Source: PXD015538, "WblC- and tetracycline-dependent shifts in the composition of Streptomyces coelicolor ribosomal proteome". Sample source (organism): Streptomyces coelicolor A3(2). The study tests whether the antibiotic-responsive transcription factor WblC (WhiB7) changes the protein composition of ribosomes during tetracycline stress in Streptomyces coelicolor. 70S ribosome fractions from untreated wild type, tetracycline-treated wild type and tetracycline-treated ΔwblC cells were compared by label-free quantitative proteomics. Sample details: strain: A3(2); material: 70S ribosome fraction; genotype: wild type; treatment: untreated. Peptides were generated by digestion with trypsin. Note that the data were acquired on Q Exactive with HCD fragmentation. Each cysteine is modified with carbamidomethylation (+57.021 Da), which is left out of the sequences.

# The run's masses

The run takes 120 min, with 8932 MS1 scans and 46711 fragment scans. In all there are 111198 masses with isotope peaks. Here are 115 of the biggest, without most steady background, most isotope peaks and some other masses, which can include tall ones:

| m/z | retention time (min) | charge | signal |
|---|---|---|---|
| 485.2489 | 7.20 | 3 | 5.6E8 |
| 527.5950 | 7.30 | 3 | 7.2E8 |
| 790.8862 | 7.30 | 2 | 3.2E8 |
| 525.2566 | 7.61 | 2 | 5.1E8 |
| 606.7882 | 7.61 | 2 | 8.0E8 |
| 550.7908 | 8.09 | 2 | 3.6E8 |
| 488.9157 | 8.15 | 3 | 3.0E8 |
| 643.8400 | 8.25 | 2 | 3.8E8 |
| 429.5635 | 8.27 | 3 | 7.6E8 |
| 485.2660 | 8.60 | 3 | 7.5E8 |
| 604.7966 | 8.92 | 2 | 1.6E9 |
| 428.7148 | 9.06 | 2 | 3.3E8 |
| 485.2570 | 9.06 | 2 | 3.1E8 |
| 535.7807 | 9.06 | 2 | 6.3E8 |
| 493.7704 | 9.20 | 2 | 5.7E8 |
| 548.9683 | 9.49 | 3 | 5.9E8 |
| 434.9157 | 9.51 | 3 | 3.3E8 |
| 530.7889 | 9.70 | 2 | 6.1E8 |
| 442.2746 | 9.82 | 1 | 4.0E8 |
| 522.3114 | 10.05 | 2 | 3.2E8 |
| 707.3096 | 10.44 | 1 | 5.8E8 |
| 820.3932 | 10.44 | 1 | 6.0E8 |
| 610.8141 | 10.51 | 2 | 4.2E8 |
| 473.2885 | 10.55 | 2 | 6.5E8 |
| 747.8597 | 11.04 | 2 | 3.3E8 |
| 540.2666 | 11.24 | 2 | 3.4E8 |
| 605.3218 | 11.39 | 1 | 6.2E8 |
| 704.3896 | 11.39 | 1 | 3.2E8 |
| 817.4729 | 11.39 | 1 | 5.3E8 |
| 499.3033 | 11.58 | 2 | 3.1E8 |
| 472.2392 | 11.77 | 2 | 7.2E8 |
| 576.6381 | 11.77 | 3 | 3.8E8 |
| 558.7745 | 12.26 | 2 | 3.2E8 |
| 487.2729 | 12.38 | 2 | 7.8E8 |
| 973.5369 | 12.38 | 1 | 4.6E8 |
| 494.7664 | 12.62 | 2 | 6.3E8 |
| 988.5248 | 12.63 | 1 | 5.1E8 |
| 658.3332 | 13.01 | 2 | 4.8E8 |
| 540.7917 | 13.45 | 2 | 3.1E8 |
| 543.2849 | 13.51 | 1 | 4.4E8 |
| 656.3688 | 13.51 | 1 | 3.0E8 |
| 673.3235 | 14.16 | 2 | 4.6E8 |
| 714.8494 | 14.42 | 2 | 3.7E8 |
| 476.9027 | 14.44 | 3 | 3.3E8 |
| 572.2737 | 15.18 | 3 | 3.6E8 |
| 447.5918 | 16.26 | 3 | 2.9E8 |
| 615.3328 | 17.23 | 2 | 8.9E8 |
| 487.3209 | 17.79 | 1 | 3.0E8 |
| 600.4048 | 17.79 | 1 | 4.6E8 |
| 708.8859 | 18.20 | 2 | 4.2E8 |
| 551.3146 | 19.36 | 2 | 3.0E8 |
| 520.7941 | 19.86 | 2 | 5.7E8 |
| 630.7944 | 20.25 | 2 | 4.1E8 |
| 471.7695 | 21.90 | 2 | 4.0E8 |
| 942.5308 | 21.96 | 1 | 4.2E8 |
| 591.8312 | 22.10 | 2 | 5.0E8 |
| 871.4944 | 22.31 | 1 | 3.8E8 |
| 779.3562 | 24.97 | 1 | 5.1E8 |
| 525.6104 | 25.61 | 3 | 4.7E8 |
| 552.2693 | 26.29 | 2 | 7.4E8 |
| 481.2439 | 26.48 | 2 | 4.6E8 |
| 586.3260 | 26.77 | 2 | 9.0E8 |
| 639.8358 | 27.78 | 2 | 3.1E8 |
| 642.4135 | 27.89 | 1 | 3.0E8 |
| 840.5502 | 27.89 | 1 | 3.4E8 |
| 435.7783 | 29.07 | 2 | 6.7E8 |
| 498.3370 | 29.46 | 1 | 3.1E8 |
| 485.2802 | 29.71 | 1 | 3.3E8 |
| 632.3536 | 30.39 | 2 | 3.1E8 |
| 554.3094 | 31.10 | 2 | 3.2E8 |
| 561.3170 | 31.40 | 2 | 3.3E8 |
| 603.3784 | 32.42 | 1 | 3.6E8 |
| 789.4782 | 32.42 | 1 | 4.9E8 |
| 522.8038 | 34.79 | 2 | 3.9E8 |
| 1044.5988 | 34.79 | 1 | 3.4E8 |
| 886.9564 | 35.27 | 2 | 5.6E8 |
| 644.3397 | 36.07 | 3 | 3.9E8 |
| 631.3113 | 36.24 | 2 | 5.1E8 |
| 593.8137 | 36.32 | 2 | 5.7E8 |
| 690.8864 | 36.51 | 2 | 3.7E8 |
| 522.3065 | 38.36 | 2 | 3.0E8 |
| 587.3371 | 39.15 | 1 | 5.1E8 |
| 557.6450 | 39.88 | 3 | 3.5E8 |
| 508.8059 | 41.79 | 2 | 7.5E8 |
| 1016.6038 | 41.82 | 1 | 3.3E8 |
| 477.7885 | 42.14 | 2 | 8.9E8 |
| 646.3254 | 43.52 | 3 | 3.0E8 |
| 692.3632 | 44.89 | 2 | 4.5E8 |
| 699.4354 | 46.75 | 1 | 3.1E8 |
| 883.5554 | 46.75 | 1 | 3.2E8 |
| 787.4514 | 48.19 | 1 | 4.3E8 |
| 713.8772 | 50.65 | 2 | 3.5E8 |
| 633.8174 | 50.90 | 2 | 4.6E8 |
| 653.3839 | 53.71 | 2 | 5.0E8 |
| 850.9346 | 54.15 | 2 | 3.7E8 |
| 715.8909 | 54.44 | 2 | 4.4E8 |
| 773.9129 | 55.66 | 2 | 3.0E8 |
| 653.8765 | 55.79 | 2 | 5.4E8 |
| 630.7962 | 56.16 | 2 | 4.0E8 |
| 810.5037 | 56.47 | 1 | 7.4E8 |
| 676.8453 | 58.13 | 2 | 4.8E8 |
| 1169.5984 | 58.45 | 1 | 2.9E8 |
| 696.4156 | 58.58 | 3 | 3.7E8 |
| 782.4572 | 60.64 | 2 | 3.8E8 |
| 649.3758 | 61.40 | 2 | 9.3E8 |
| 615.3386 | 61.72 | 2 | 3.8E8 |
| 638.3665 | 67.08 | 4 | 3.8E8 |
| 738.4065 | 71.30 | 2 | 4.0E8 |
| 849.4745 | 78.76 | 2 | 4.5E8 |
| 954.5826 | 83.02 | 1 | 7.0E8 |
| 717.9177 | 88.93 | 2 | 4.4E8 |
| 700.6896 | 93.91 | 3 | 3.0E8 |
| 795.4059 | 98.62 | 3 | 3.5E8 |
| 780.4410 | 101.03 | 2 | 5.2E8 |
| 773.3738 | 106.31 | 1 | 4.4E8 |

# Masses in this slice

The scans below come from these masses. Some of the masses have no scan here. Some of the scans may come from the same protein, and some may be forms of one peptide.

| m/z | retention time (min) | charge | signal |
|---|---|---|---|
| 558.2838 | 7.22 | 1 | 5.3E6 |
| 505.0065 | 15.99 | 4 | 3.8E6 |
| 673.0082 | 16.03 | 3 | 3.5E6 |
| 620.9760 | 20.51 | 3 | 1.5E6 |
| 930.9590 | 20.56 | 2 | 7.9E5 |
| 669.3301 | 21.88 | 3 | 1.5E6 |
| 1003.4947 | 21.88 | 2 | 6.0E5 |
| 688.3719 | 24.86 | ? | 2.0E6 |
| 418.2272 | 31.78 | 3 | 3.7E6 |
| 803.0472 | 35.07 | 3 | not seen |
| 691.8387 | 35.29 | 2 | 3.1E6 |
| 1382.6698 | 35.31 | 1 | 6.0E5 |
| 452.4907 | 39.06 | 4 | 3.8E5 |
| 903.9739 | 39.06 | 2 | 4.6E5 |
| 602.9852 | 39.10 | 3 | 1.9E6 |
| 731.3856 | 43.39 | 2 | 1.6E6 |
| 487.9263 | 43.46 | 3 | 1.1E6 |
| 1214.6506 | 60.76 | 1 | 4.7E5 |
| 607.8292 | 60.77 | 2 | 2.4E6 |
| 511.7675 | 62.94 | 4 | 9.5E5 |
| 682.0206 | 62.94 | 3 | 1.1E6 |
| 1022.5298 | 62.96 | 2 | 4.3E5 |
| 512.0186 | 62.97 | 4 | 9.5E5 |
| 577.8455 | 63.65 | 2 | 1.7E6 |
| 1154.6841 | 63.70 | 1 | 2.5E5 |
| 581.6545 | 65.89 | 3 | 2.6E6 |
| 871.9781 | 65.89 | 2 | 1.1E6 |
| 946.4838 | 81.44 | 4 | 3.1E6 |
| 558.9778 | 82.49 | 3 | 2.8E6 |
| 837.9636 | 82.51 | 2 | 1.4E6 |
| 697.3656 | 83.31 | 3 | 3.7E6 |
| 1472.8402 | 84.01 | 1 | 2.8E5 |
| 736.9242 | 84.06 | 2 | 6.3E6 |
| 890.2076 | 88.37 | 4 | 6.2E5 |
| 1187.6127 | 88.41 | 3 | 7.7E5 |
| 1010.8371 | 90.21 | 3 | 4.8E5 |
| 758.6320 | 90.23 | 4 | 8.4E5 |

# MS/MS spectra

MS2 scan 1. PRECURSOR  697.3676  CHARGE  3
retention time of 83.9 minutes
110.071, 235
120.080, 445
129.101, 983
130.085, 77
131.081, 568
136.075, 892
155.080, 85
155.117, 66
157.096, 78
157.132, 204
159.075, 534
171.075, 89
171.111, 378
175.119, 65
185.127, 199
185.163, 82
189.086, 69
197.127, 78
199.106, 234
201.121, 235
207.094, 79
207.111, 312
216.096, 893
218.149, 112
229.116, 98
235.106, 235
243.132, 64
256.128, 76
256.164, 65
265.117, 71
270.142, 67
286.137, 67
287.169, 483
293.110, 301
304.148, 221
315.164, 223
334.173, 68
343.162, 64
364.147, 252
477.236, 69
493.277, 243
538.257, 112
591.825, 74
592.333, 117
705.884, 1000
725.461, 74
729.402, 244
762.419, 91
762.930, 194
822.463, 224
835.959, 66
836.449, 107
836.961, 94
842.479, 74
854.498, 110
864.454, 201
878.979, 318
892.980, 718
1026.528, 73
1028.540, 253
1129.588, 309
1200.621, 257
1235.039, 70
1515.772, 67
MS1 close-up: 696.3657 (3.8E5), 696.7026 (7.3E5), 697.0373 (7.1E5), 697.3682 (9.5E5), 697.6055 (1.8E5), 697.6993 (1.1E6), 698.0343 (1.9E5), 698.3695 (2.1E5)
Explained peaks:
- y2, 218.15
- y4, 493.28
- y5, 592.33
- y6, 729.40
- y7, 842.48
- y9, 1028.54
- y10, 1129.59
- y11, 1200.62
- b2, 159.08
- b3, 216.10
- b4, 315.16
- y1-H2O, 129.10
- y1-NH3, 130.09
- y2-NH3, 201.12
- a2, 131.08
- a4, 287.17
- internal GVV, 256.16
- internal VAY, 334.17
- internal AYE, 364.15
- immonium H, 110.07
- immonium F, 120.08
- immonium Y, 136.08
Peptide call: SAGVVAYELATGEIHVFQAK (99%)
Protein: Succinate dehydrogenase flavoprotein subunit (dhsA, Q9KZ90)

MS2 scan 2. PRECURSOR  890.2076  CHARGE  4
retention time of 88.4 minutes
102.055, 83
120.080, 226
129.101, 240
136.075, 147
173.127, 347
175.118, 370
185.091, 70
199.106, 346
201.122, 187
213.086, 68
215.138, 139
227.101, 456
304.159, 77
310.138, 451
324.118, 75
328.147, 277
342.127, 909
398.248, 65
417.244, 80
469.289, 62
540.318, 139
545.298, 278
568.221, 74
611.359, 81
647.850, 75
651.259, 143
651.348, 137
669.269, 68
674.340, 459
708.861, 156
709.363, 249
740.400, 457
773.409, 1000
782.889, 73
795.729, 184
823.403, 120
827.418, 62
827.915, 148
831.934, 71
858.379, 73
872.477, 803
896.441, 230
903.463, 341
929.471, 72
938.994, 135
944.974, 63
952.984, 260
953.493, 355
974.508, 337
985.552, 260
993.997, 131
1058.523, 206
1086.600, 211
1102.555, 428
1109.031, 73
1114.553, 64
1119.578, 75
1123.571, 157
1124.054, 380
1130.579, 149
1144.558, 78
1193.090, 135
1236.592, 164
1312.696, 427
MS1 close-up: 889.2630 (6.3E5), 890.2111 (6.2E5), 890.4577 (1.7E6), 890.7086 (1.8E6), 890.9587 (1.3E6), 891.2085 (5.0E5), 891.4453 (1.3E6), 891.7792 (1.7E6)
Explained peaks:
- y1, 175.12
- y2, 304.16
- y3, 417.24
- y4, 545.30
- y5, 674.34
- y6, 773.41
- y7, 872.48
- y8, 985.55
- y9, 1086.60
- y11, 1312.70
- y14^2, 827.42
- b4, 398.25
- b5, 469.29
- b6, 540.32
- b7, 611.36
- b8, 740.40
- b9, 903.46
- b10, 974.51
- b11, 1102.56
- b13^2, 651.35
- b14^2, 708.86
- b16^2, 831.93
- b17^2, 896.44
- b18^2, 952.98
- b23^2, 1236.59
- y11-H2O^2, 647.85
- b16-NH3^2, 823.40
- b21-H2O^2, 1114.55
- internal DP-CO, 185.09
- internal PE-CO, 199.11
- internal DP, 213.09
- internal TL, 215.14
- internal PE, 227.10
- internal PET-H2O, 310.14
- internal PED-H2O, 324.12
- internal PET, 328.15
- internal PED, 342.13
- internal PEDPE, 568.22
- internal PEDPET, 669.27
- immonium E, 102.06
- immonium F, 120.08
- immonium Y, 136.08
- b14^2 isotope, 709.36
- b18^2 isotope, 953.49
Peptide call: RAGIAAAEYAQKADFVELPEDPETLVVEQIER (99%)
Protein: Succinate dehydrogenase flavoprotein subunit (dhsA, Q9KZ90)

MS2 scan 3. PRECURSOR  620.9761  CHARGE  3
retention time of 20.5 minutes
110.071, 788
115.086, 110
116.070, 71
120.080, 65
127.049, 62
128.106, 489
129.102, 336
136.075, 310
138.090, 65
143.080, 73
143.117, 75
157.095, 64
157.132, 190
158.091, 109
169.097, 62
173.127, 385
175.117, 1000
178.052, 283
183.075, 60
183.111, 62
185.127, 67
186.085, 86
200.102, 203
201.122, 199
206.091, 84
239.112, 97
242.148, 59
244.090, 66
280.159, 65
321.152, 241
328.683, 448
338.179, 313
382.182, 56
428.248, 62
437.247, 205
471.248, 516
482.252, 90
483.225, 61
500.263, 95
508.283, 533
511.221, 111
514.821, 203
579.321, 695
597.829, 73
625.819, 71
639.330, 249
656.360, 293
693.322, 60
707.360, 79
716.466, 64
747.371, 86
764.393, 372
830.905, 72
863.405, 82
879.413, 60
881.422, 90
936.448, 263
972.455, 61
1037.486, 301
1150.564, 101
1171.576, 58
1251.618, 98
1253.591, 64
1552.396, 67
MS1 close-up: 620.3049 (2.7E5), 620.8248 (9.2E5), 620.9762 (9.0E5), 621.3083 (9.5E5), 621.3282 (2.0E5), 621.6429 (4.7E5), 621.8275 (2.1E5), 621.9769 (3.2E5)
Explained peaks:
- y1, 175.12
- y2, 338.18
- y3, 437.25
- y4, 508.28
- y5, 579.32
- y7, 764.39
- y9, 936.45
- y10, 1037.49
- y12, 1251.62
- y16^2, 830.91
- y17^2, 881.42
- b2, 201.12
- y1-NH3, 158.09
- y2-NH3, 321.15
- y7-NH3, 747.37
- b2-H2O, 183.11
- b7-H2O, 693.32
- a2, 173.13
- internal AA-CO, 115.09
- internal AA, 143.08
- internal NA, 186.09
- internal QA, 200.10
- internal HT, 239.11
- internal AAV, 242.15
- immonium H, 110.07
- immonium Y, 136.08
Peptide call: VTSNAHTLTGDGQAAVYR (99%)
Protein: Succinate dehydrogenase flavoprotein subunit (dhsA, Q9KZ90)

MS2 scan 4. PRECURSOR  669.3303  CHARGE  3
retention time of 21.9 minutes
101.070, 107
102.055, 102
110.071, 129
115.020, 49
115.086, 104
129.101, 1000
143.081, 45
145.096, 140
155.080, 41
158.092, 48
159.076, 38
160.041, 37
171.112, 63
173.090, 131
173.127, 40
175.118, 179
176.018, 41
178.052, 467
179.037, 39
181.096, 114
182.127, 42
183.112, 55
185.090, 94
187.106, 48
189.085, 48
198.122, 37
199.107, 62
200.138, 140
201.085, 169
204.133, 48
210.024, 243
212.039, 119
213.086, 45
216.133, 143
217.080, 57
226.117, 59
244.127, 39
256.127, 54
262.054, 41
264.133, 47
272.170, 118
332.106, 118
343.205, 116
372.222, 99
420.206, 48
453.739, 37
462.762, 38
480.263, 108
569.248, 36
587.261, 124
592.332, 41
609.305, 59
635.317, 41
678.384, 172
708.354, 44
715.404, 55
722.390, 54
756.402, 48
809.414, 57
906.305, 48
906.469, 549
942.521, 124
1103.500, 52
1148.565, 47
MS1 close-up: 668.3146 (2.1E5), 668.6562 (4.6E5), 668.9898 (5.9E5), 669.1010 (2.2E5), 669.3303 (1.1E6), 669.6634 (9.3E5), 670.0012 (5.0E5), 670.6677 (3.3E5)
Explained peaks:
- y1, 175.12
- y2, 272.17
- y3, 343.21
- y4, 480.26
- y5, 609.31
- y6, 722.39
- y7, 809.41
- y8, 906.47
- y8^2, 453.74
- y10, 1148.57
- b2, 173.09
- y1-NH3, 158.09
- b2-H2O, 155.08
- a2, 145.10
- internal PTTATD, 587.26
- immonium Q, 101.07
- immonium E, 102.06
- immonium H, 110.07
Peptide call: TAPTTATDVNQPSLEHAPR (99%)
Protein: Sugar ABC transporter integral membrane protein (SCO4888, Q9AK38)

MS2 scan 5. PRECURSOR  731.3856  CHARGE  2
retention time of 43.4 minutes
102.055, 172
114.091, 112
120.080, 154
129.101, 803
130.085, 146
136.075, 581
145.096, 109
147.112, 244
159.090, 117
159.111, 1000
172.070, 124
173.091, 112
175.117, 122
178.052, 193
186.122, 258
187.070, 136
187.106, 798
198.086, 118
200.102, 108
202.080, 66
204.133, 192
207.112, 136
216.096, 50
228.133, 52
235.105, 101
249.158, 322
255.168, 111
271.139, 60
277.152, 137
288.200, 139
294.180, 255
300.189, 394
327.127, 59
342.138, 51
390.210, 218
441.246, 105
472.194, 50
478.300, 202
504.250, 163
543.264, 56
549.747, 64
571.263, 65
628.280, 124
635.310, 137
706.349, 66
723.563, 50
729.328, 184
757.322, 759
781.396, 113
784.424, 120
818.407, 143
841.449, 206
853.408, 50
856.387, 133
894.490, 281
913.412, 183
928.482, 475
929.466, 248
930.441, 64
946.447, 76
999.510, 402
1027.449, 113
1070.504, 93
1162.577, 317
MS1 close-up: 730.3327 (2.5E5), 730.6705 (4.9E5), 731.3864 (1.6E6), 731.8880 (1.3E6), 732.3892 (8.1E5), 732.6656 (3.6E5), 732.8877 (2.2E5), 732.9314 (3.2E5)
Explained peaks:
- y1, 147.11
- y2, 294.18
- y3, 441.25
- y7, 784.42
- y8, 841.45
- y9, 928.48
- y10, 999.51
- y11, 1162.58
- b2, 187.11
- b3, 300.19
- y1-H2O, 129.10
- y1-NH3, 130.09
- y2-NH3, 277.15
- a2, 159.11
- internal GK, 186.12
- internal ASG-H2O, 198.09
- internal SGG, 202.08
- internal YA-CO, 207.11
- internal ASG, 216.10
- internal YA, 235.11
- immonium F, 120.08
- immonium Y, 136.08
Peptide call: SVIYASGGTGKFFK (99%)
Protein: Succinate dehydrogenase flavoprotein subunit (dhsA, Q9KZ90)

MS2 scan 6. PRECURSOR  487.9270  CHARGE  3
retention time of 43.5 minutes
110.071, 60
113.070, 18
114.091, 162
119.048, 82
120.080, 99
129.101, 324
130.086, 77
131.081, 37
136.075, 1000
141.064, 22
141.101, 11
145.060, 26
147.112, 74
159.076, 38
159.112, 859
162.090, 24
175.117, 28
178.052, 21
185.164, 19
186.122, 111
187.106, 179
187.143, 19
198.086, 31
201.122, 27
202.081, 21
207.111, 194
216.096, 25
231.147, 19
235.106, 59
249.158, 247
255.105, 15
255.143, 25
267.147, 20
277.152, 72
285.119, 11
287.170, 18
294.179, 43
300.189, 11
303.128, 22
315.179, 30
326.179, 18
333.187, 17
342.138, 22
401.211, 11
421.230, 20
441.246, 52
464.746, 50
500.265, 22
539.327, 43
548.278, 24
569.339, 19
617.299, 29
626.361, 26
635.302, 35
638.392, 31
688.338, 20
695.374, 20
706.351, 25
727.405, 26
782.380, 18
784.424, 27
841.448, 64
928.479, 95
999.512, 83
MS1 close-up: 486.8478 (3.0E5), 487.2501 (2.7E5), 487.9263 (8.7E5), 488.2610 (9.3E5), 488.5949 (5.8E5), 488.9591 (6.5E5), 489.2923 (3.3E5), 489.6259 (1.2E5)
The same neutral mass as scan 5, in a different charge state and at about the same time. Recurring here: that scan's b3, y1, y2, y3, y7, y8, y9 and y10.
Explained peaks:
- y1, 147.11
- y2, 294.18
- y3, 441.25
- y4, 569.34
- y5, 626.36
- y6, 727.41
- y7, 784.42
- y8, 841.45
- y8^2, 421.23
- y9, 928.48
- y9^2, 464.75
- y10, 999.51
- y10^2, 500.27
- b2, 187.11
- b3, 300.19
- y1-H2O, 129.10
- y1-NH3, 130.09
- y2-NH3, 277.15
- a2, 159.11
- internal AS-CO, 131.08
- internal AS-H2O, 141.06
- internal SG, 145.06
- internal AS, 159.08
- internal GK, 186.12
- internal ASG-H2O, 198.09
- internal SGG, 202.08
- internal YA-CO, 207.11
- internal ASG, 216.10
- internal YA, 235.11
- internal TGK, 287.17
- internal SGGT, 303.13
- internal GKF, 333.19
- immonium F, 120.08
- immonium Y, 136.08
Peptide call: SVIYASGGTGKFFK (99%)
Protein: Succinate dehydrogenase flavoprotein subunit (dhsA, Q9KZ90)

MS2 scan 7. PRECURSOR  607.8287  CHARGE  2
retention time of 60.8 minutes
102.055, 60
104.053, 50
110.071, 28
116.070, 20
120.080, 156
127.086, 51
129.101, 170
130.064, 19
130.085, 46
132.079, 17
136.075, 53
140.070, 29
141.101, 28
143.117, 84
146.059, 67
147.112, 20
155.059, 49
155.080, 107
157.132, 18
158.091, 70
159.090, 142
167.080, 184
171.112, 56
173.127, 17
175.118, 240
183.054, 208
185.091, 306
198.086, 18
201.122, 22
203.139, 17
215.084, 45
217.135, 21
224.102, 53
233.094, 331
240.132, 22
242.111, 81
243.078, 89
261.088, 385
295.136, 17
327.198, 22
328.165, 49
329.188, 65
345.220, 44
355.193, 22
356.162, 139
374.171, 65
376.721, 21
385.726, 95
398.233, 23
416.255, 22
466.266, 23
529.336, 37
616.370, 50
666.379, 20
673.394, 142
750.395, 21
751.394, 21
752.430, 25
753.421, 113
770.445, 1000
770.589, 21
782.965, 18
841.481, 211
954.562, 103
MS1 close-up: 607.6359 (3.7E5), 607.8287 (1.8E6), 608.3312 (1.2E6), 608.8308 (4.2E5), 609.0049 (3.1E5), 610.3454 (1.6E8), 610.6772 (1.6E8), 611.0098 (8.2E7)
Explained peaks:
- y1, 175.12
- y3, 345.22
- y4, 416.26
- y5, 529.34
- y6, 616.37
- y7, 673.39
- y8, 770.45
- y8^2, 385.73
- y9, 841.48
- y10, 954.56
- b2, 261.09
- b3, 374.17
- y1-NH3, 158.09
- y8-H2O, 752.43
- y8-NH3, 753.42
- y8-H2O^2, 376.72
- b2-H2O, 243.08
- b3-H2O, 356.16
- a1, 102.06
- a2, 233.09
- internal PG-CO, 127.09
- internal GL-CO, 143.12
- internal PG, 155.08
- internal GL, 171.11
- internal SL-CO, 173.13
- internal SL, 201.12
- internal PGS-H2O, 224.10
- internal PGS, 242.11
- internal PGSL, 355.19
- immonium M, 104.05
Peptide call: EMLAPGSLAGLR (99%)
Protein: tRNA (guanine-N(7)-)-methyltransferase (trmB, Q9F305)

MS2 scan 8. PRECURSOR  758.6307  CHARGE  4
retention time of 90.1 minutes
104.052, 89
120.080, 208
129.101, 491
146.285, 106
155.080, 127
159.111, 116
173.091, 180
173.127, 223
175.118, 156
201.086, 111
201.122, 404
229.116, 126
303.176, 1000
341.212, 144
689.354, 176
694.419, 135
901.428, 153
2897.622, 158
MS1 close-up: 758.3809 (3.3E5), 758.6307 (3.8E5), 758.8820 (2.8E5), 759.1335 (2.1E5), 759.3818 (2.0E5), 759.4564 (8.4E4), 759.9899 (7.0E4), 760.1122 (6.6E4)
Explained peaks:
- y1, 175.12
- y2, 303.18
- y6, 689.35
- y8, 901.43
- b2, 201.09
- a2, 173.09
- internal ID-CO, 201.12
- internal ID, 229.12
- immonium M, 104.05
- immonium F, 120.08
Peptide call: EAIDSVLDLEKMGLPFNRTPDGTIDQR as its M+1 isotope (55%)
Protein: Succinate dehydrogenase flavoprotein subunit (dhsA, Q9KZ90), if the peptide is right

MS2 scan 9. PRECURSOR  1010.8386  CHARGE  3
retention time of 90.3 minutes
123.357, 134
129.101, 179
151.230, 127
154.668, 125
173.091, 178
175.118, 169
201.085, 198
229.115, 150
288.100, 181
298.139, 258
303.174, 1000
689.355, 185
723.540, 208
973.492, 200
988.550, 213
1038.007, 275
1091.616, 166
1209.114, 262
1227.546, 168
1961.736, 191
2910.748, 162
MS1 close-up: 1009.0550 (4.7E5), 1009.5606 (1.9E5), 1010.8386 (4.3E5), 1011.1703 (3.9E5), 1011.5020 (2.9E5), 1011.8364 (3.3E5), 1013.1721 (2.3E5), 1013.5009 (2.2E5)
Explained peaks:
- y1, 175.12
- y2, 303.17
- y6, 689.36
- y17^2, 973.49
- y18^2, 1038.01
- b2, 201.09
- a2, 173.09
- internal ID, 229.12
Peptide call: EAIDSVLDLEKMGLPFNRTPDGTIDQR (60%)
Protein: Succinate dehydrogenase flavoprotein subunit (dhsA, Q9KZ90), if the peptide is right

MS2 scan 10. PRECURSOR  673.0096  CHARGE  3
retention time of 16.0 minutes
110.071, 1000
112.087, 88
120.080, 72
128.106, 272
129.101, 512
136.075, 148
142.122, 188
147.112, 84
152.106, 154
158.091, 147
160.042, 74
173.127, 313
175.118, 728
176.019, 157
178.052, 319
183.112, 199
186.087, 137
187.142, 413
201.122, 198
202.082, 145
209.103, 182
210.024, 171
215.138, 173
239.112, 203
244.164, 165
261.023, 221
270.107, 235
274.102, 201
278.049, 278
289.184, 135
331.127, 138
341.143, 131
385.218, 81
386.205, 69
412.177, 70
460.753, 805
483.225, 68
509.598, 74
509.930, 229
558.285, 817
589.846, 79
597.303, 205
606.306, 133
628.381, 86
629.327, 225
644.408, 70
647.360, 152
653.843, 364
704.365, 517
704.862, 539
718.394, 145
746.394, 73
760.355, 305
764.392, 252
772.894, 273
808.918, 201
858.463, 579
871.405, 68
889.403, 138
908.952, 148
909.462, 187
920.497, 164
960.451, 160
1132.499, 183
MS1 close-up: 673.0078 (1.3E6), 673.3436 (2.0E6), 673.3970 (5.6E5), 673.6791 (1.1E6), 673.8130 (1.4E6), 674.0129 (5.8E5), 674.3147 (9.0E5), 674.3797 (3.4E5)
Relative to scan 3, the neutral mass is about 156.10 Da heavier. Recurring here: scan 3's b2 and y1. Shifted by that mass, divided by the ion's charge: that scan's y7 to 920.50 (y8 here), y16^2 to 908.95 (y17^2 here).
Explained peaks:
- y1, 175.12
- y8, 920.50
- y8^2, 460.75
- y11^2, 597.30
- y12^2, 653.84
- y13^2, 704.37
- y14^2, 772.89
- y17^2, 908.95
- y17^3, 606.31
- b2, 201.12
- y1-NH3, 158.09
- y5-NH3, 647.36
- y6-NH3, 718.39
- b2-H2O, 183.11
- a2, 173.13
- internal TGD, 274.10
- immonium H, 110.07
- immonium R-NH3, 112.09
- immonium Y, 136.08
- y13^2 isotope, 704.86
- y17^2 isotope, 909.46
Peptide call: VTSNAHTLTGDGQAAVYRR (90%)
Protein: Succinate dehydrogenase flavoprotein subunit (dhsA, Q9KZ90)

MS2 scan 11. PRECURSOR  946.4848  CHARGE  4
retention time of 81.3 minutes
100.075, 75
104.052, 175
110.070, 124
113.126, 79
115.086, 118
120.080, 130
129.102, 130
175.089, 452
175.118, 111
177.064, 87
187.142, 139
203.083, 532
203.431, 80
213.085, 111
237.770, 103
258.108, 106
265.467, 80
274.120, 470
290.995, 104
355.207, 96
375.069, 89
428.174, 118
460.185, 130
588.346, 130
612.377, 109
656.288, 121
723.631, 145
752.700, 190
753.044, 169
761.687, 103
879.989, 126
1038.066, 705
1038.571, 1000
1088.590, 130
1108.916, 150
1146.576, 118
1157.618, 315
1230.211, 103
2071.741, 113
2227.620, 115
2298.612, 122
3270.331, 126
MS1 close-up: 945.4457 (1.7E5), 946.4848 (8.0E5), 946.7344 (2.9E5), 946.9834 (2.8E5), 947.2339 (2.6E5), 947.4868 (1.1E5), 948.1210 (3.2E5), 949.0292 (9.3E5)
Explained peaks:
- y1, 175.12
- y5, 612.38
- y19^2, 1038.07
- y20^2, 1088.59
- b2, 203.08
- b3, 274.12
- b5, 460.19
- a2, 175.09
- internal AAD, 258.11
- internal PDTN, 428.17
- immonium M, 104.05
- immonium H, 110.07
- y19^2 isotope, 1038.57
Peptide call: MAAADPDTNILAADVHTPGQGNLLGLAERQELPNIR as its M+1 isotope (60%)
Protein: tRNA (guanine-N(7)-)-methyltransferase (trmB, Q9F305), if the peptide is right

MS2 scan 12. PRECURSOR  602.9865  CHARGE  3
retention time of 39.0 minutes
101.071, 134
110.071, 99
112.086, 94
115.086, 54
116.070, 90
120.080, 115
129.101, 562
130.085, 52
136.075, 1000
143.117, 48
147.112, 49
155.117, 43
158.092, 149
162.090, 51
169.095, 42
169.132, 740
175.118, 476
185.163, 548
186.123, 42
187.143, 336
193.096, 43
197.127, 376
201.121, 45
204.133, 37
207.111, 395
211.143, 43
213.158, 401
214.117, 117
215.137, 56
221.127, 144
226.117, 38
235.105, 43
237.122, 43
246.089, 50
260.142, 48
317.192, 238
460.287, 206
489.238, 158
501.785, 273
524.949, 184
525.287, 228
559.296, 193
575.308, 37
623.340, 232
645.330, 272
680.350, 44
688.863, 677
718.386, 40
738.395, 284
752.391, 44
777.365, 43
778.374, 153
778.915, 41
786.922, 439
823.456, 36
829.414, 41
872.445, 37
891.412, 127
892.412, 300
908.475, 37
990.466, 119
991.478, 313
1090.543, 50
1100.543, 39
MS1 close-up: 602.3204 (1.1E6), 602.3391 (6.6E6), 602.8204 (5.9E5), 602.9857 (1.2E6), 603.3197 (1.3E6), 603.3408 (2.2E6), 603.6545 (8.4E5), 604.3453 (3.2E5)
Explained peaks:
- y1, 175.12
- y4, 460.29
- y5, 575.31
- y9^2, 501.79
- y10^2, 559.30
- y11^2, 623.34
- y12^2, 688.86
- y13^2, 738.40
- y14^2, 786.92
- y14^3, 524.95
- b2, 235.11
- y1-NH3, 158.09
- y8-NH3, 872.45
- y10-NH3, 1100.54
- y12-NH3^2, 680.35
- a2, 207.11
- immonium R-NH3, 112.09
- immonium Y, 136.08
- y14^3 isotope, 525.29
Peptide call: YAPVMKDLASRDVVSR (99%)
Protein: Succinate dehydrogenase flavoprotein subunit (dhsA, Q9KZ90)

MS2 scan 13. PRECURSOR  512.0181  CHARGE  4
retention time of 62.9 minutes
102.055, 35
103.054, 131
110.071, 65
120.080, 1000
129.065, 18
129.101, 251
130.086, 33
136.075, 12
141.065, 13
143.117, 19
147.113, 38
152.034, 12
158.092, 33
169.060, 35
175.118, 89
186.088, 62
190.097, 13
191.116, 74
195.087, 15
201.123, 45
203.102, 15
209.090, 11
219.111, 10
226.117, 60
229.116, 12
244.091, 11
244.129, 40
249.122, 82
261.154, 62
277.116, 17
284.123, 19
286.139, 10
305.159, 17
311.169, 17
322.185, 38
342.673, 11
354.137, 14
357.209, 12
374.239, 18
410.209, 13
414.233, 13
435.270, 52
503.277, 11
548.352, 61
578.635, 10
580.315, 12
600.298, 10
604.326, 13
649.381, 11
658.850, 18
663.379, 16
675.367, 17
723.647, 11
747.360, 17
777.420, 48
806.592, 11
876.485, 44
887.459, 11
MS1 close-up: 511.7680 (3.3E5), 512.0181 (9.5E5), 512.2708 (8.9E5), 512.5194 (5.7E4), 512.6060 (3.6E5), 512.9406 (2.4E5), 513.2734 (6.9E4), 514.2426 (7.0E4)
Explained peaks:
- y1, 175.12
- y2, 322.19
- y3, 435.27
- y4, 548.35
- y5, 663.38
- y6, 777.42
- y7, 876.49
- b2, 277.12
- y1-NH3, 158.09
- y2-NH3, 305.16
- a2, 249.12
- internal GQ, 186.09
- internal GH, 195.09
- internal LD-CO, 201.12
- internal LD, 229.12
- internal DK, 244.13
- internal GLD, 286.14
- internal LDK, 357.21
- internal LLF, 374.24
- internal GLDK, 414.23
- immonium E, 102.06
- immonium H, 110.07
- immonium F, 120.08
Peptide call: FEGQGLDKGHVVNDLLFR as its M+1 isotope (99%)
Protein: tRNA (guanine-N(7)-)-methyltransferase (trmB, Q9F305)

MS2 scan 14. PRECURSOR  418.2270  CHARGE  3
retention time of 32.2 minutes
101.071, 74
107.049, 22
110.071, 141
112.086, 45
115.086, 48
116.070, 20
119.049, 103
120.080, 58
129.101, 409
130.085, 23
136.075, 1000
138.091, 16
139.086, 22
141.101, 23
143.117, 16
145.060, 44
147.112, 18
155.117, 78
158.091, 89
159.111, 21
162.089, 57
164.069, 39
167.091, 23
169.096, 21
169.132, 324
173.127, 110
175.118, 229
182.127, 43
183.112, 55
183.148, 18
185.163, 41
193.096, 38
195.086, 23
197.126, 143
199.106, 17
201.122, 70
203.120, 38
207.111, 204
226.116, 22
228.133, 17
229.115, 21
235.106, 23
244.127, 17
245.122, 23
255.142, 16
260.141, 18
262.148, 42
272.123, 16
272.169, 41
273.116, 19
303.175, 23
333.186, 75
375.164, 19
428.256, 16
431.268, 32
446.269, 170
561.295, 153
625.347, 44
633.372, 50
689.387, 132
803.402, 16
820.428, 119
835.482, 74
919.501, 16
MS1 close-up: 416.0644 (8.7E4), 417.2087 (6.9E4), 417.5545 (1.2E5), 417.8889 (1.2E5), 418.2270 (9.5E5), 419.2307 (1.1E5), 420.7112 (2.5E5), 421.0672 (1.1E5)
Explained peaks:
- y1, 175.12
- y2, 262.15
- y3, 333.19
- y4, 446.27
- y5, 561.30
- y6, 689.39
- y7, 820.43
- y8, 919.50
- b2, 235.11
- y1-NH3, 158.09
- y2-NH3, 245.12
- y4-H2O, 428.26
- y7-NH3, 803.40
- a2, 207.11
- internal AP-CO, 141.10
- internal AP, 169.10
- internal PV-CO, 169.13
- internal PV, 197.13
- internal DL-CO, 201.12
- internal DL, 229.12
- internal KD, 244.13
- internal MK, 260.14
- internal MKD, 375.16
- immonium R-NH3, 112.09
- immonium Y, 136.08
Peptide call: YAPVMKDLASR as its M+2 isotope (90%)
Protein: Succinate dehydrogenase flavoprotein subunit (dhsA, Q9KZ90)

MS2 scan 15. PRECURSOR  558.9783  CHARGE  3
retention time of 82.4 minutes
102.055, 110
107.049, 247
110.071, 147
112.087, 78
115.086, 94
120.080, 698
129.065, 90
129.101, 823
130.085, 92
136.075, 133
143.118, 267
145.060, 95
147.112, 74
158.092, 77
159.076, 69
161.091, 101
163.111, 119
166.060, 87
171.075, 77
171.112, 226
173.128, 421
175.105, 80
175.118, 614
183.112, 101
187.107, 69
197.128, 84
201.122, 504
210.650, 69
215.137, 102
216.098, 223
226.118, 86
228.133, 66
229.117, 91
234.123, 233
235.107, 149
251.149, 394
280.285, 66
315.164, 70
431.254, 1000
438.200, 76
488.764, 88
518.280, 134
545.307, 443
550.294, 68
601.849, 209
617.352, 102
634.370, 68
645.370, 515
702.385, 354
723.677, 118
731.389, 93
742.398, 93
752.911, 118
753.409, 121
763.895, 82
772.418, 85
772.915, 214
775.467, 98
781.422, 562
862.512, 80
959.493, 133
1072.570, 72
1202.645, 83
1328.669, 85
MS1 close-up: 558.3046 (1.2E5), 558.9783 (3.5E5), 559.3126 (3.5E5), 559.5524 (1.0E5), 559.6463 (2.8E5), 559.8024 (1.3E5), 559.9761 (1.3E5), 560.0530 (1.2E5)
Explained peaks:
- y1, 175.12
- y5, 634.37
- y7^2, 431.25
- y8^2, 488.76
- y9^2, 545.31
- y10^2, 601.85
- y11^2, 645.37
- y12^2, 702.39
- y13^2, 752.91
- y14^2, 781.42
- b2, 171.11
- y1-NH3, 158.09
- y4-NH3, 518.28
- y5-NH3, 617.35
- y6-NH3, 731.39
- y8-NH3, 959.49
- y9-NH3, 1072.57
- y14-H2O^2, 772.42
- y14-NH3^2, 772.92
- b14-NH3^2, 742.40
- a2, 143.12
- internal GT, 159.08
- internal SL-CO, 173.13
- internal SL-H2O, 183.11
- internal SL, 201.12
- internal TN, 216.10
- internal IN, 228.13
- internal LD, 229.12
- internal NSL, 315.16
- immonium R-NH3, 112.09
- immonium F, 120.08
- y13^2 isotope, 753.41
Peptide call: LGTNSLLDINVFGRR (99%)
Protein: Succinate dehydrogenase flavoprotein subunit (dhsA, Q9KZ90)

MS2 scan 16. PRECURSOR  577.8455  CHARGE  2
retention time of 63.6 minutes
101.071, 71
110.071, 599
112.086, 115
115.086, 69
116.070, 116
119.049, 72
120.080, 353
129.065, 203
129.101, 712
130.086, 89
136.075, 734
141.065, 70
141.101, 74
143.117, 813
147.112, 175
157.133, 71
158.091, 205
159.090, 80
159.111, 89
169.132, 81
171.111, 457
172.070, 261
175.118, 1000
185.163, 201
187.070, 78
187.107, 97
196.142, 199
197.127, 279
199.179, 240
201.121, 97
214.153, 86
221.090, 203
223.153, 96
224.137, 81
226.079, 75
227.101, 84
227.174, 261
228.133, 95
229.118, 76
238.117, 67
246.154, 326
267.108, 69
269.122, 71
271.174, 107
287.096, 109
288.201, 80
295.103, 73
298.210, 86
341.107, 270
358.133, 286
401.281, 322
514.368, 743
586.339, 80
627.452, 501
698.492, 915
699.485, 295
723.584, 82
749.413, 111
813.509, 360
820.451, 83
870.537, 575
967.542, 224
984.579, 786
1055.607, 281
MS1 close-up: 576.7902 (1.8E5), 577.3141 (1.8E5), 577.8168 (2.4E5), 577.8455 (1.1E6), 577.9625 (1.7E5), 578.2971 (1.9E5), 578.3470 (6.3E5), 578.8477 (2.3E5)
Explained peaks:
- y1, 175.12
- y2, 288.20
- y3, 401.28
- y4, 514.37
- y5, 627.45
- y6, 698.49
- y7, 813.51
- y8, 870.54
- y9, 984.58
- y10, 1055.61
- b2, 171.11
- y1-NH3, 158.09
- y2-NH3, 271.17
- y9-NH3, 967.54
- a2, 143.12
- internal NG, 172.07
- internal DA, 187.07
- internal II-CO, 199.18
- internal II, 227.17
- internal NGD, 287.10
- internal AII, 298.21
- internal ANGD, 358.13
- immonium R-NH3, 112.09
Peptide call: VANGDAIILLR (99%)
Protein: tRNA (guanine-N(7)-)-methyltransferase (trmB, Q9F305)

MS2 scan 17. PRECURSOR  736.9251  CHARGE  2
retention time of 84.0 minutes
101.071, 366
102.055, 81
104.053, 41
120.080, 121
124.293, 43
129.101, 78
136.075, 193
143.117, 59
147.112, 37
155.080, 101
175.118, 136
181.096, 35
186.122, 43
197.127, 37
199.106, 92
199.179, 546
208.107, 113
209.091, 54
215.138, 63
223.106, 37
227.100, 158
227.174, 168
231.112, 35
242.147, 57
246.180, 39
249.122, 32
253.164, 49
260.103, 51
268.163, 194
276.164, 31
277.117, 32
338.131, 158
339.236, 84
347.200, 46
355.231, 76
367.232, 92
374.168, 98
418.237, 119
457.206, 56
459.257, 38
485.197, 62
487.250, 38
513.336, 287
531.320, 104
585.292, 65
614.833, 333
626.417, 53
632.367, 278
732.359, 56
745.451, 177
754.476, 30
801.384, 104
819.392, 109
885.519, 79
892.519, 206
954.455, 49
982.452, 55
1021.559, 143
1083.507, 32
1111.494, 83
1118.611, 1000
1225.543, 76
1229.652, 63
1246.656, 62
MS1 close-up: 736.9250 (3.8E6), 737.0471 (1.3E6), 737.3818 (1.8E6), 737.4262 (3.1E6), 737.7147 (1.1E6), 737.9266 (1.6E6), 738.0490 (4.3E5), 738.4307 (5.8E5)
Explained peaks:
- y1, 175.12
- y2, 276.16
- y3, 347.20
- y4, 418.24
- y5, 531.32
- y6, 632.37
- y7, 745.45
- y8, 892.52
- y9, 1021.56
- y10, 1118.61
- b2, 227.17
- b3, 355.23
- y11-NH3, 1229.65
- y11-H2O^2, 614.83
- a2, 199.18
- internal LT-H2O, 197.13
- internal PE-CO, 199.11
- internal PE-H2O, 209.09
- internal LT, 215.14
- internal PE, 227.10
- internal IQ, 242.15
- internal EF-CO, 249.12
- internal EF, 277.12
- internal PEF, 374.17
- internal PEFL, 487.25
- immonium Q, 101.07
- immonium E, 102.06
- immonium F, 120.08
Peptide call: LIQPEFLTLAATR (99%)
Protein: tRNA (guanine-N(7)-)-methyltransferase (trmB, Q9F305)

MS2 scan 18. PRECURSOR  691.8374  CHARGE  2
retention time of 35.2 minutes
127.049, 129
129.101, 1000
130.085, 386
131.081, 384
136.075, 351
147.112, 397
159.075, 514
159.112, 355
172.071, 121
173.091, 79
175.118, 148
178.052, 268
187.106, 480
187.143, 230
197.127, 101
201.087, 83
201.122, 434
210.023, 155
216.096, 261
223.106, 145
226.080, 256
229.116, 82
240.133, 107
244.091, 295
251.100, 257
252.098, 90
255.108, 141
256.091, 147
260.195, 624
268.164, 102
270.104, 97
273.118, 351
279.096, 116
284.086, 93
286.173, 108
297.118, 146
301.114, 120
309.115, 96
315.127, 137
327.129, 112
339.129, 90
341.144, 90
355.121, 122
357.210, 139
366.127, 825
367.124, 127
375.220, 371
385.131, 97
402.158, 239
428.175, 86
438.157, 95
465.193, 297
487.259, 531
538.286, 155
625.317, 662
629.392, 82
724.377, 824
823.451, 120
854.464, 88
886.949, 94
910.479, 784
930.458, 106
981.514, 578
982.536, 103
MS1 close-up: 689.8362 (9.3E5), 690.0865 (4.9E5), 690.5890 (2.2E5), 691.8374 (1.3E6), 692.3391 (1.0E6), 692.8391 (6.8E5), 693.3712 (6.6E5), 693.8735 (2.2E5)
Explained peaks:
- y1, 147.11
- y2, 260.20
- y3, 375.22
- y4, 538.29
- y5, 625.32
- y6, 724.38
- y7, 823.45
- y8, 910.48
- y9, 981.51
- b2, 159.08
- b3, 273.12
- b4, 402.16
- y1-H2O, 129.10
- y1-NH3, 130.09
- y3-H2O, 357.21
- b3-H2O, 255.11
- b3-NH3, 256.09
- b4-NH3, 385.13
- a2, 131.08
- internal SV-CO, 159.11
- internal GN, 172.07
- internal EA-CO, 173.09
- internal SV, 187.11
- internal EA, 201.09
- internal DL-CO, 201.12
- internal NE-CO, 216.10
- internal SY-CO, 223.11
- internal NE-H2O, 226.08
- internal DL, 229.12
- internal NE, 244.09
- internal SY, 251.10
- internal SVV-H2O, 268.16
- internal YD, 279.10
- internal SVV, 286.17
- internal NEA-H2O, 297.12
- internal GNE, 301.11
- internal NEA, 315.13
- internal SYD, 366.13
- internal VSYD, 465.19
- immonium Y, 136.08
Peptide call: TGNEASVVSYDLK (99%)
Protein: Secreted protein (SCO3301, Q9X893)

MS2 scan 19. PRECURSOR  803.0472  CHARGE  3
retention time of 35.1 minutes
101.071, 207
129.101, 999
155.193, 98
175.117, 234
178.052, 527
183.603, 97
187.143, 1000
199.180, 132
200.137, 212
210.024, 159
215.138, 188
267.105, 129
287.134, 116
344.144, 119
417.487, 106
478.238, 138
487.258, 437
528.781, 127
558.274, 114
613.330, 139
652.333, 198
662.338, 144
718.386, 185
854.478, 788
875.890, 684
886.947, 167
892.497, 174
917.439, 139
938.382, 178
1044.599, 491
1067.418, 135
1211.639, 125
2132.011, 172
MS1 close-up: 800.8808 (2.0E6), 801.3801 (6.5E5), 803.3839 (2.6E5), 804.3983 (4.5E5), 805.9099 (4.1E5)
Explained peaks:
- y1, 175.12
- y4, 478.24
- y9, 938.38
- y10, 1067.42
- y17^2, 875.89
- b2, 215.14
- b5, 558.27
- b13-NH3^2, 662.34
- a2, 187.14
- internal LDD, 344.14
Peptide call: TLDDLVPKADSGKEGSSNDTAMR (90%)
Protein: Secreted protein (SCO3301, Q9X893)

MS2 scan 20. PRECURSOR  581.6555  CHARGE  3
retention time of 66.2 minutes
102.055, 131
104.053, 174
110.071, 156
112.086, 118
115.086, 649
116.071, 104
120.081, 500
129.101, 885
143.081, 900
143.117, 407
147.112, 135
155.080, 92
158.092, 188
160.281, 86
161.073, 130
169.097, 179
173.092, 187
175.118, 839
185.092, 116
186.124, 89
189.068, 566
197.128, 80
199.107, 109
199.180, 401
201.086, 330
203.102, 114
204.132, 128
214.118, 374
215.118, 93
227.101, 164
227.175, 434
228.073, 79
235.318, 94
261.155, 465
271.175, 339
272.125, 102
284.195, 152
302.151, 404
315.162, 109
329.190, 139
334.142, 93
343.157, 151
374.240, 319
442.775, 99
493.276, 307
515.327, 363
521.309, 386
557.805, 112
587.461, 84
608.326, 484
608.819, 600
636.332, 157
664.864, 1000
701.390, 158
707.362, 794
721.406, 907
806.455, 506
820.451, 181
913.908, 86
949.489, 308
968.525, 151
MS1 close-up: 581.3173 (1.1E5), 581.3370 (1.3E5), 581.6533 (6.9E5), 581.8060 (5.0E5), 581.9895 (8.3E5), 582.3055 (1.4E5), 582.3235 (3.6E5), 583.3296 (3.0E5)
Explained peaks:
- y1, 175.12
- y5, 515.33
- y7, 701.39
- y10^2, 493.28
- y12^2, 608.33
- y13^2, 664.86
- y14^2, 721.41
- y16^2, 806.46
- b2, 189.07
- b3, 302.15
- y1-NH3, 158.09
- y2-NH3, 271.18
- y10-NH3, 968.53
- a2, 161.07
- internal GIL, 284.20
- immonium E, 102.06
- immonium M, 104.05
- immonium R-NH3, 112.09
Peptide call: MGILLTEGARGEGGILR (99%)
Protein: Succinate dehydrogenase flavoprotein subunit (dhsA, Q9KZ90)

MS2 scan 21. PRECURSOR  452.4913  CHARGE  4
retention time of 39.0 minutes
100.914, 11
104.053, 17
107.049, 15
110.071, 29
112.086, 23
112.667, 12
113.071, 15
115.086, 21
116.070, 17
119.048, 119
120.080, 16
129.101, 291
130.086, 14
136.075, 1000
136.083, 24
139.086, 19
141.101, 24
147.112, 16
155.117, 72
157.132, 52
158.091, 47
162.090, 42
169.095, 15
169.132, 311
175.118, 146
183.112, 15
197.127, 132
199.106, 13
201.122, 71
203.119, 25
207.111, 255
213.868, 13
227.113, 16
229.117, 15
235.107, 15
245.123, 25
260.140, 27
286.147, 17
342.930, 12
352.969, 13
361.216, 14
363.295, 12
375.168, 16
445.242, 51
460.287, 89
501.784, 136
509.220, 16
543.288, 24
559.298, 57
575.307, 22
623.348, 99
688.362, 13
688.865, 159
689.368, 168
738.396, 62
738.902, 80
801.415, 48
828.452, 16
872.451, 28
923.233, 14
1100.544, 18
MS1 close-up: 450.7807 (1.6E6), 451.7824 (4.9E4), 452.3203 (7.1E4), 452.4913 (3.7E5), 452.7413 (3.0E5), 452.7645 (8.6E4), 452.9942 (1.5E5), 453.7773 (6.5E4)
Same neutral mass as scan 12, at another charge and at about the same time. Recurring here: scan 12's y1, y4, y5, y9^2, y10^2, y11^2, y12^2 and y13^2.
Explained peaks:
- y1, 175.12
- y3, 361.22
- y4, 460.29
- y5, 575.31
- y8^2, 445.24
- y9^2, 501.78
- y10^2, 559.30
- y11^2, 623.35
- y12^2, 688.87
- y13^2, 738.40
- b2, 235.11
- y1-NH3, 158.09
- y2-NH3, 245.12
- y7-NH3, 801.42
- y8-NH3, 872.45
- a2, 207.11
- internal AP-CO, 141.10
- internal AP, 169.10
- internal PV-CO, 169.13
- internal PV, 197.13
- internal DL-CO, 201.12
- internal DL, 229.12
- internal MK, 260.14
- internal MKD, 375.17
- immonium M, 104.05
- immonium R-NH3, 112.09
- immonium Y, 136.08
- y12^2 isotope, 689.37
- y13^2 isotope, 738.90
Peptide call: YAPVMKDLASRDVVSR (99%)
Protein: Succinate dehydrogenase flavoprotein subunit (dhsA, Q9KZ90)

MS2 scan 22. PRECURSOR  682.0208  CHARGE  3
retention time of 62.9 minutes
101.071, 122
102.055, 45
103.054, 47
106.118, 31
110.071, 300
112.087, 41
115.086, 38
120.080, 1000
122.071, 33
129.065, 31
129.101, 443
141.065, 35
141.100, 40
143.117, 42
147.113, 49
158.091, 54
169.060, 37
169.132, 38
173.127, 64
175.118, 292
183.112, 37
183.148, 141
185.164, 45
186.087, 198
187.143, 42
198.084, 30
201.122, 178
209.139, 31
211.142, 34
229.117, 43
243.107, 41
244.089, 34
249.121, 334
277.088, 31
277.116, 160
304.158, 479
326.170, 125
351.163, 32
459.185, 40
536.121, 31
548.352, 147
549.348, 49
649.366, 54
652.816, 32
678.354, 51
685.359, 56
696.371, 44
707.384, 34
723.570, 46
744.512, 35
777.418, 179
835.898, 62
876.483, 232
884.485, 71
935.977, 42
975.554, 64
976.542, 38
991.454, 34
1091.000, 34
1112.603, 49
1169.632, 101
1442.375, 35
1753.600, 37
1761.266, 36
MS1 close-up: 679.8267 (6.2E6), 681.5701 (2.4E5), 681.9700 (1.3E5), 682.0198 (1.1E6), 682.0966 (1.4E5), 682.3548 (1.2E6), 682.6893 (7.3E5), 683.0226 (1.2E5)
Explained peaks:
- y1, 175.12
- y4, 548.35
- y6, 777.42
- y7, 876.48
- y8, 975.55
- y9, 1112.60
- y10, 1169.63
- y11^2, 649.37
- b2, 277.12
- y1-NH3, 158.09
- a2, 249.12
- internal GQ, 186.09
- internal LD-CO, 201.12
- internal LD, 229.12
- internal GQG, 243.11
- immonium Q, 101.07
- immonium E, 102.06
- immonium H, 110.07
- immonium R-NH3, 112.09
- immonium F, 120.08
Peptide call: FEGQGLDKGHVVNDLLFR (99%)
Protein: tRNA (guanine-N(7)-)-methyltransferase (trmB, Q9F305)

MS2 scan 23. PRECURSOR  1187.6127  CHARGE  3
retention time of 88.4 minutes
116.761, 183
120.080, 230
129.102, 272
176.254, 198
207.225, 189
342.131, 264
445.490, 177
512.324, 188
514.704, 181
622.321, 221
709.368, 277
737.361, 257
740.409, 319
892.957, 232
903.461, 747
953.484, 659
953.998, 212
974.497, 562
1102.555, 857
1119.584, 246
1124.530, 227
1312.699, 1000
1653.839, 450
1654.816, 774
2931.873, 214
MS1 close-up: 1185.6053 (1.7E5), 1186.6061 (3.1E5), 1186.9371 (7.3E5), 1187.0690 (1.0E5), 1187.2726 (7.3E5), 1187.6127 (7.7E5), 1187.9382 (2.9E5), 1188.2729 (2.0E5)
Explained peaks:
- y11, 1312.70
- b9, 903.46
- b10, 974.50
- b11, 1102.56
- immonium F, 120.08
Peptide call: RAGIAAAEYAQKADFVELPEDPETLVVEQIER as its M+3 isotope (60%)
Protein: Succinate dehydrogenase flavoprotein subunit (dhsA, Q9KZ90), if the peptide is right

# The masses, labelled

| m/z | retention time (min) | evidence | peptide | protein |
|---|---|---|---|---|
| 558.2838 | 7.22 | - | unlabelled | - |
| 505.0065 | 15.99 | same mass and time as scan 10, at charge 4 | VTSNAHTLTGDGQAAVYRR | dhsA |
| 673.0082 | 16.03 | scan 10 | VTSNAHTLTGDGQAAVYRR | dhsA |
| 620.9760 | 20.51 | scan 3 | VTSNAHTLTGDGQAAVYR | dhsA |
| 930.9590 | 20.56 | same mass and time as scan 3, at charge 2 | VTSNAHTLTGDGQAAVYR | dhsA |
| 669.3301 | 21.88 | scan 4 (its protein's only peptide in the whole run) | TAPTTATDVNQPSLEHAPR | Sugar ABC transporter integral membrane protein (Q9AK38) (rests on one peptide) |
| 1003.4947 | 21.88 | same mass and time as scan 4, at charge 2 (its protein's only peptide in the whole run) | TAPTTATDVNQPSLEHAPR | Sugar ABC transporter integral membrane protein (Q9AK38) (rests on one peptide) |
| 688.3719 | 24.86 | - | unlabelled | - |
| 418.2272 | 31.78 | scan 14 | YAPVMKDLASR as its M+2 isotope | dhsA |
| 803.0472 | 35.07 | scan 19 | TLDDLVPKADSGKEGSSNDTAMR | Secreted protein (Q9X893) |
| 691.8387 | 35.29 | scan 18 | TGNEASVVSYDLK | Secreted protein (Q9X893) |
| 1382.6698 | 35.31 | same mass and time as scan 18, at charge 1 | TGNEASVVSYDLK | Secreted protein (Q9X893) |
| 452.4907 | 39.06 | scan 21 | YAPVMKDLASRDVVSR | dhsA |
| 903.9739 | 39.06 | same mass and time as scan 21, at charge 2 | YAPVMKDLASRDVVSR | dhsA |
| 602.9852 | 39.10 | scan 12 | YAPVMKDLASRDVVSR | dhsA |
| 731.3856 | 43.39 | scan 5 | SVIYASGGTGKFFK | dhsA |
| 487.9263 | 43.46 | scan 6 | SVIYASGGTGKFFK | dhsA |
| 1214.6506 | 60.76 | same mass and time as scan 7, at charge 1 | EMLAPGSLAGLR | trmB |
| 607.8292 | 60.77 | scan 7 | EMLAPGSLAGLR | trmB |
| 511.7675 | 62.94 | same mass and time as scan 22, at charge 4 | FEGQGLDKGHVVNDLLFR | trmB |
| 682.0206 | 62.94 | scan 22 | FEGQGLDKGHVVNDLLFR | trmB |
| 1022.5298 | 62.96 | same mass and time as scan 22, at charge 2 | FEGQGLDKGHVVNDLLFR | trmB |
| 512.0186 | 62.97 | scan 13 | FEGQGLDKGHVVNDLLFR as its M+1 isotope | trmB |
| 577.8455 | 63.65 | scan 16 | VANGDAIILLR | trmB |
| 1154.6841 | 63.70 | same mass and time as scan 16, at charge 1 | VANGDAIILLR | trmB |
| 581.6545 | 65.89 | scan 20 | MGILLTEGARGEGGILR | dhsA |
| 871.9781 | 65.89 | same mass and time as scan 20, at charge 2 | MGILLTEGARGEGGILR | dhsA |
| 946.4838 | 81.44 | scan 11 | MAAADPDTNILAADVHTPGQGNLLGLAERQELPNIR as its M+1 isotope (uncertain) | trmB, if the peptide is right |
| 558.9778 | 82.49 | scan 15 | LGTNSLLDINVFGRR | dhsA |
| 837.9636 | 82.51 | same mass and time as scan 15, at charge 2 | LGTNSLLDINVFGRR | dhsA |
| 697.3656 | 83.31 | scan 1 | SAGVVAYELATGEIHVFQAK | dhsA |
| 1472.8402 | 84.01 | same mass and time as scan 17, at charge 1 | LIQPEFLTLAATR | trmB |
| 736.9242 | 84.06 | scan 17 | LIQPEFLTLAATR | trmB |
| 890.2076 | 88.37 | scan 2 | RAGIAAAEYAQKADFVELPEDPETLVVEQIER | dhsA |
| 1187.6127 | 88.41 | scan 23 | RAGIAAAEYAQKADFVELPEDPETLVVEQIER as its M+3 isotope (uncertain) | dhsA, if the peptide is right |
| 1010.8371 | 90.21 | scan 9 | EAIDSVLDLEKMGLPFNRTPDGTIDQR (uncertain) | dhsA, if the peptide is right |
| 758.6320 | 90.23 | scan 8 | EAIDSVLDLEKMGLPFNRTPDGTIDQR as its M+1 isotope (uncertain) | dhsA, if the peptide is right |

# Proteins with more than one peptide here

- Scans 1, 2, 3, 5, 6, 10, 12, 14, 15, 20 and 21: 9 peptides of Succinate dehydrogenase flavoprotein subunit (dhsA, Q9KZ90). These scans cover residues 177-229, 249-265, 276-291 and 395-440 of its 584 residues. Scans 8, 9 and 23 may belong here too.
- Scans 7, 13, 16, 17 and 22: 4 peptides of tRNA (guanine-N(7)-)-methyltransferase (trmB, Q9F305). These scans cover residues 141-163, 180-192 and 243-260 of its 271 residues. Scan 11 may belong here too.
- Scans 18 and 19: 2 peptides of Secreted protein (SCO3301, Q9X893). These scans cover residues 87-109 and 178-190 of its 283 residues.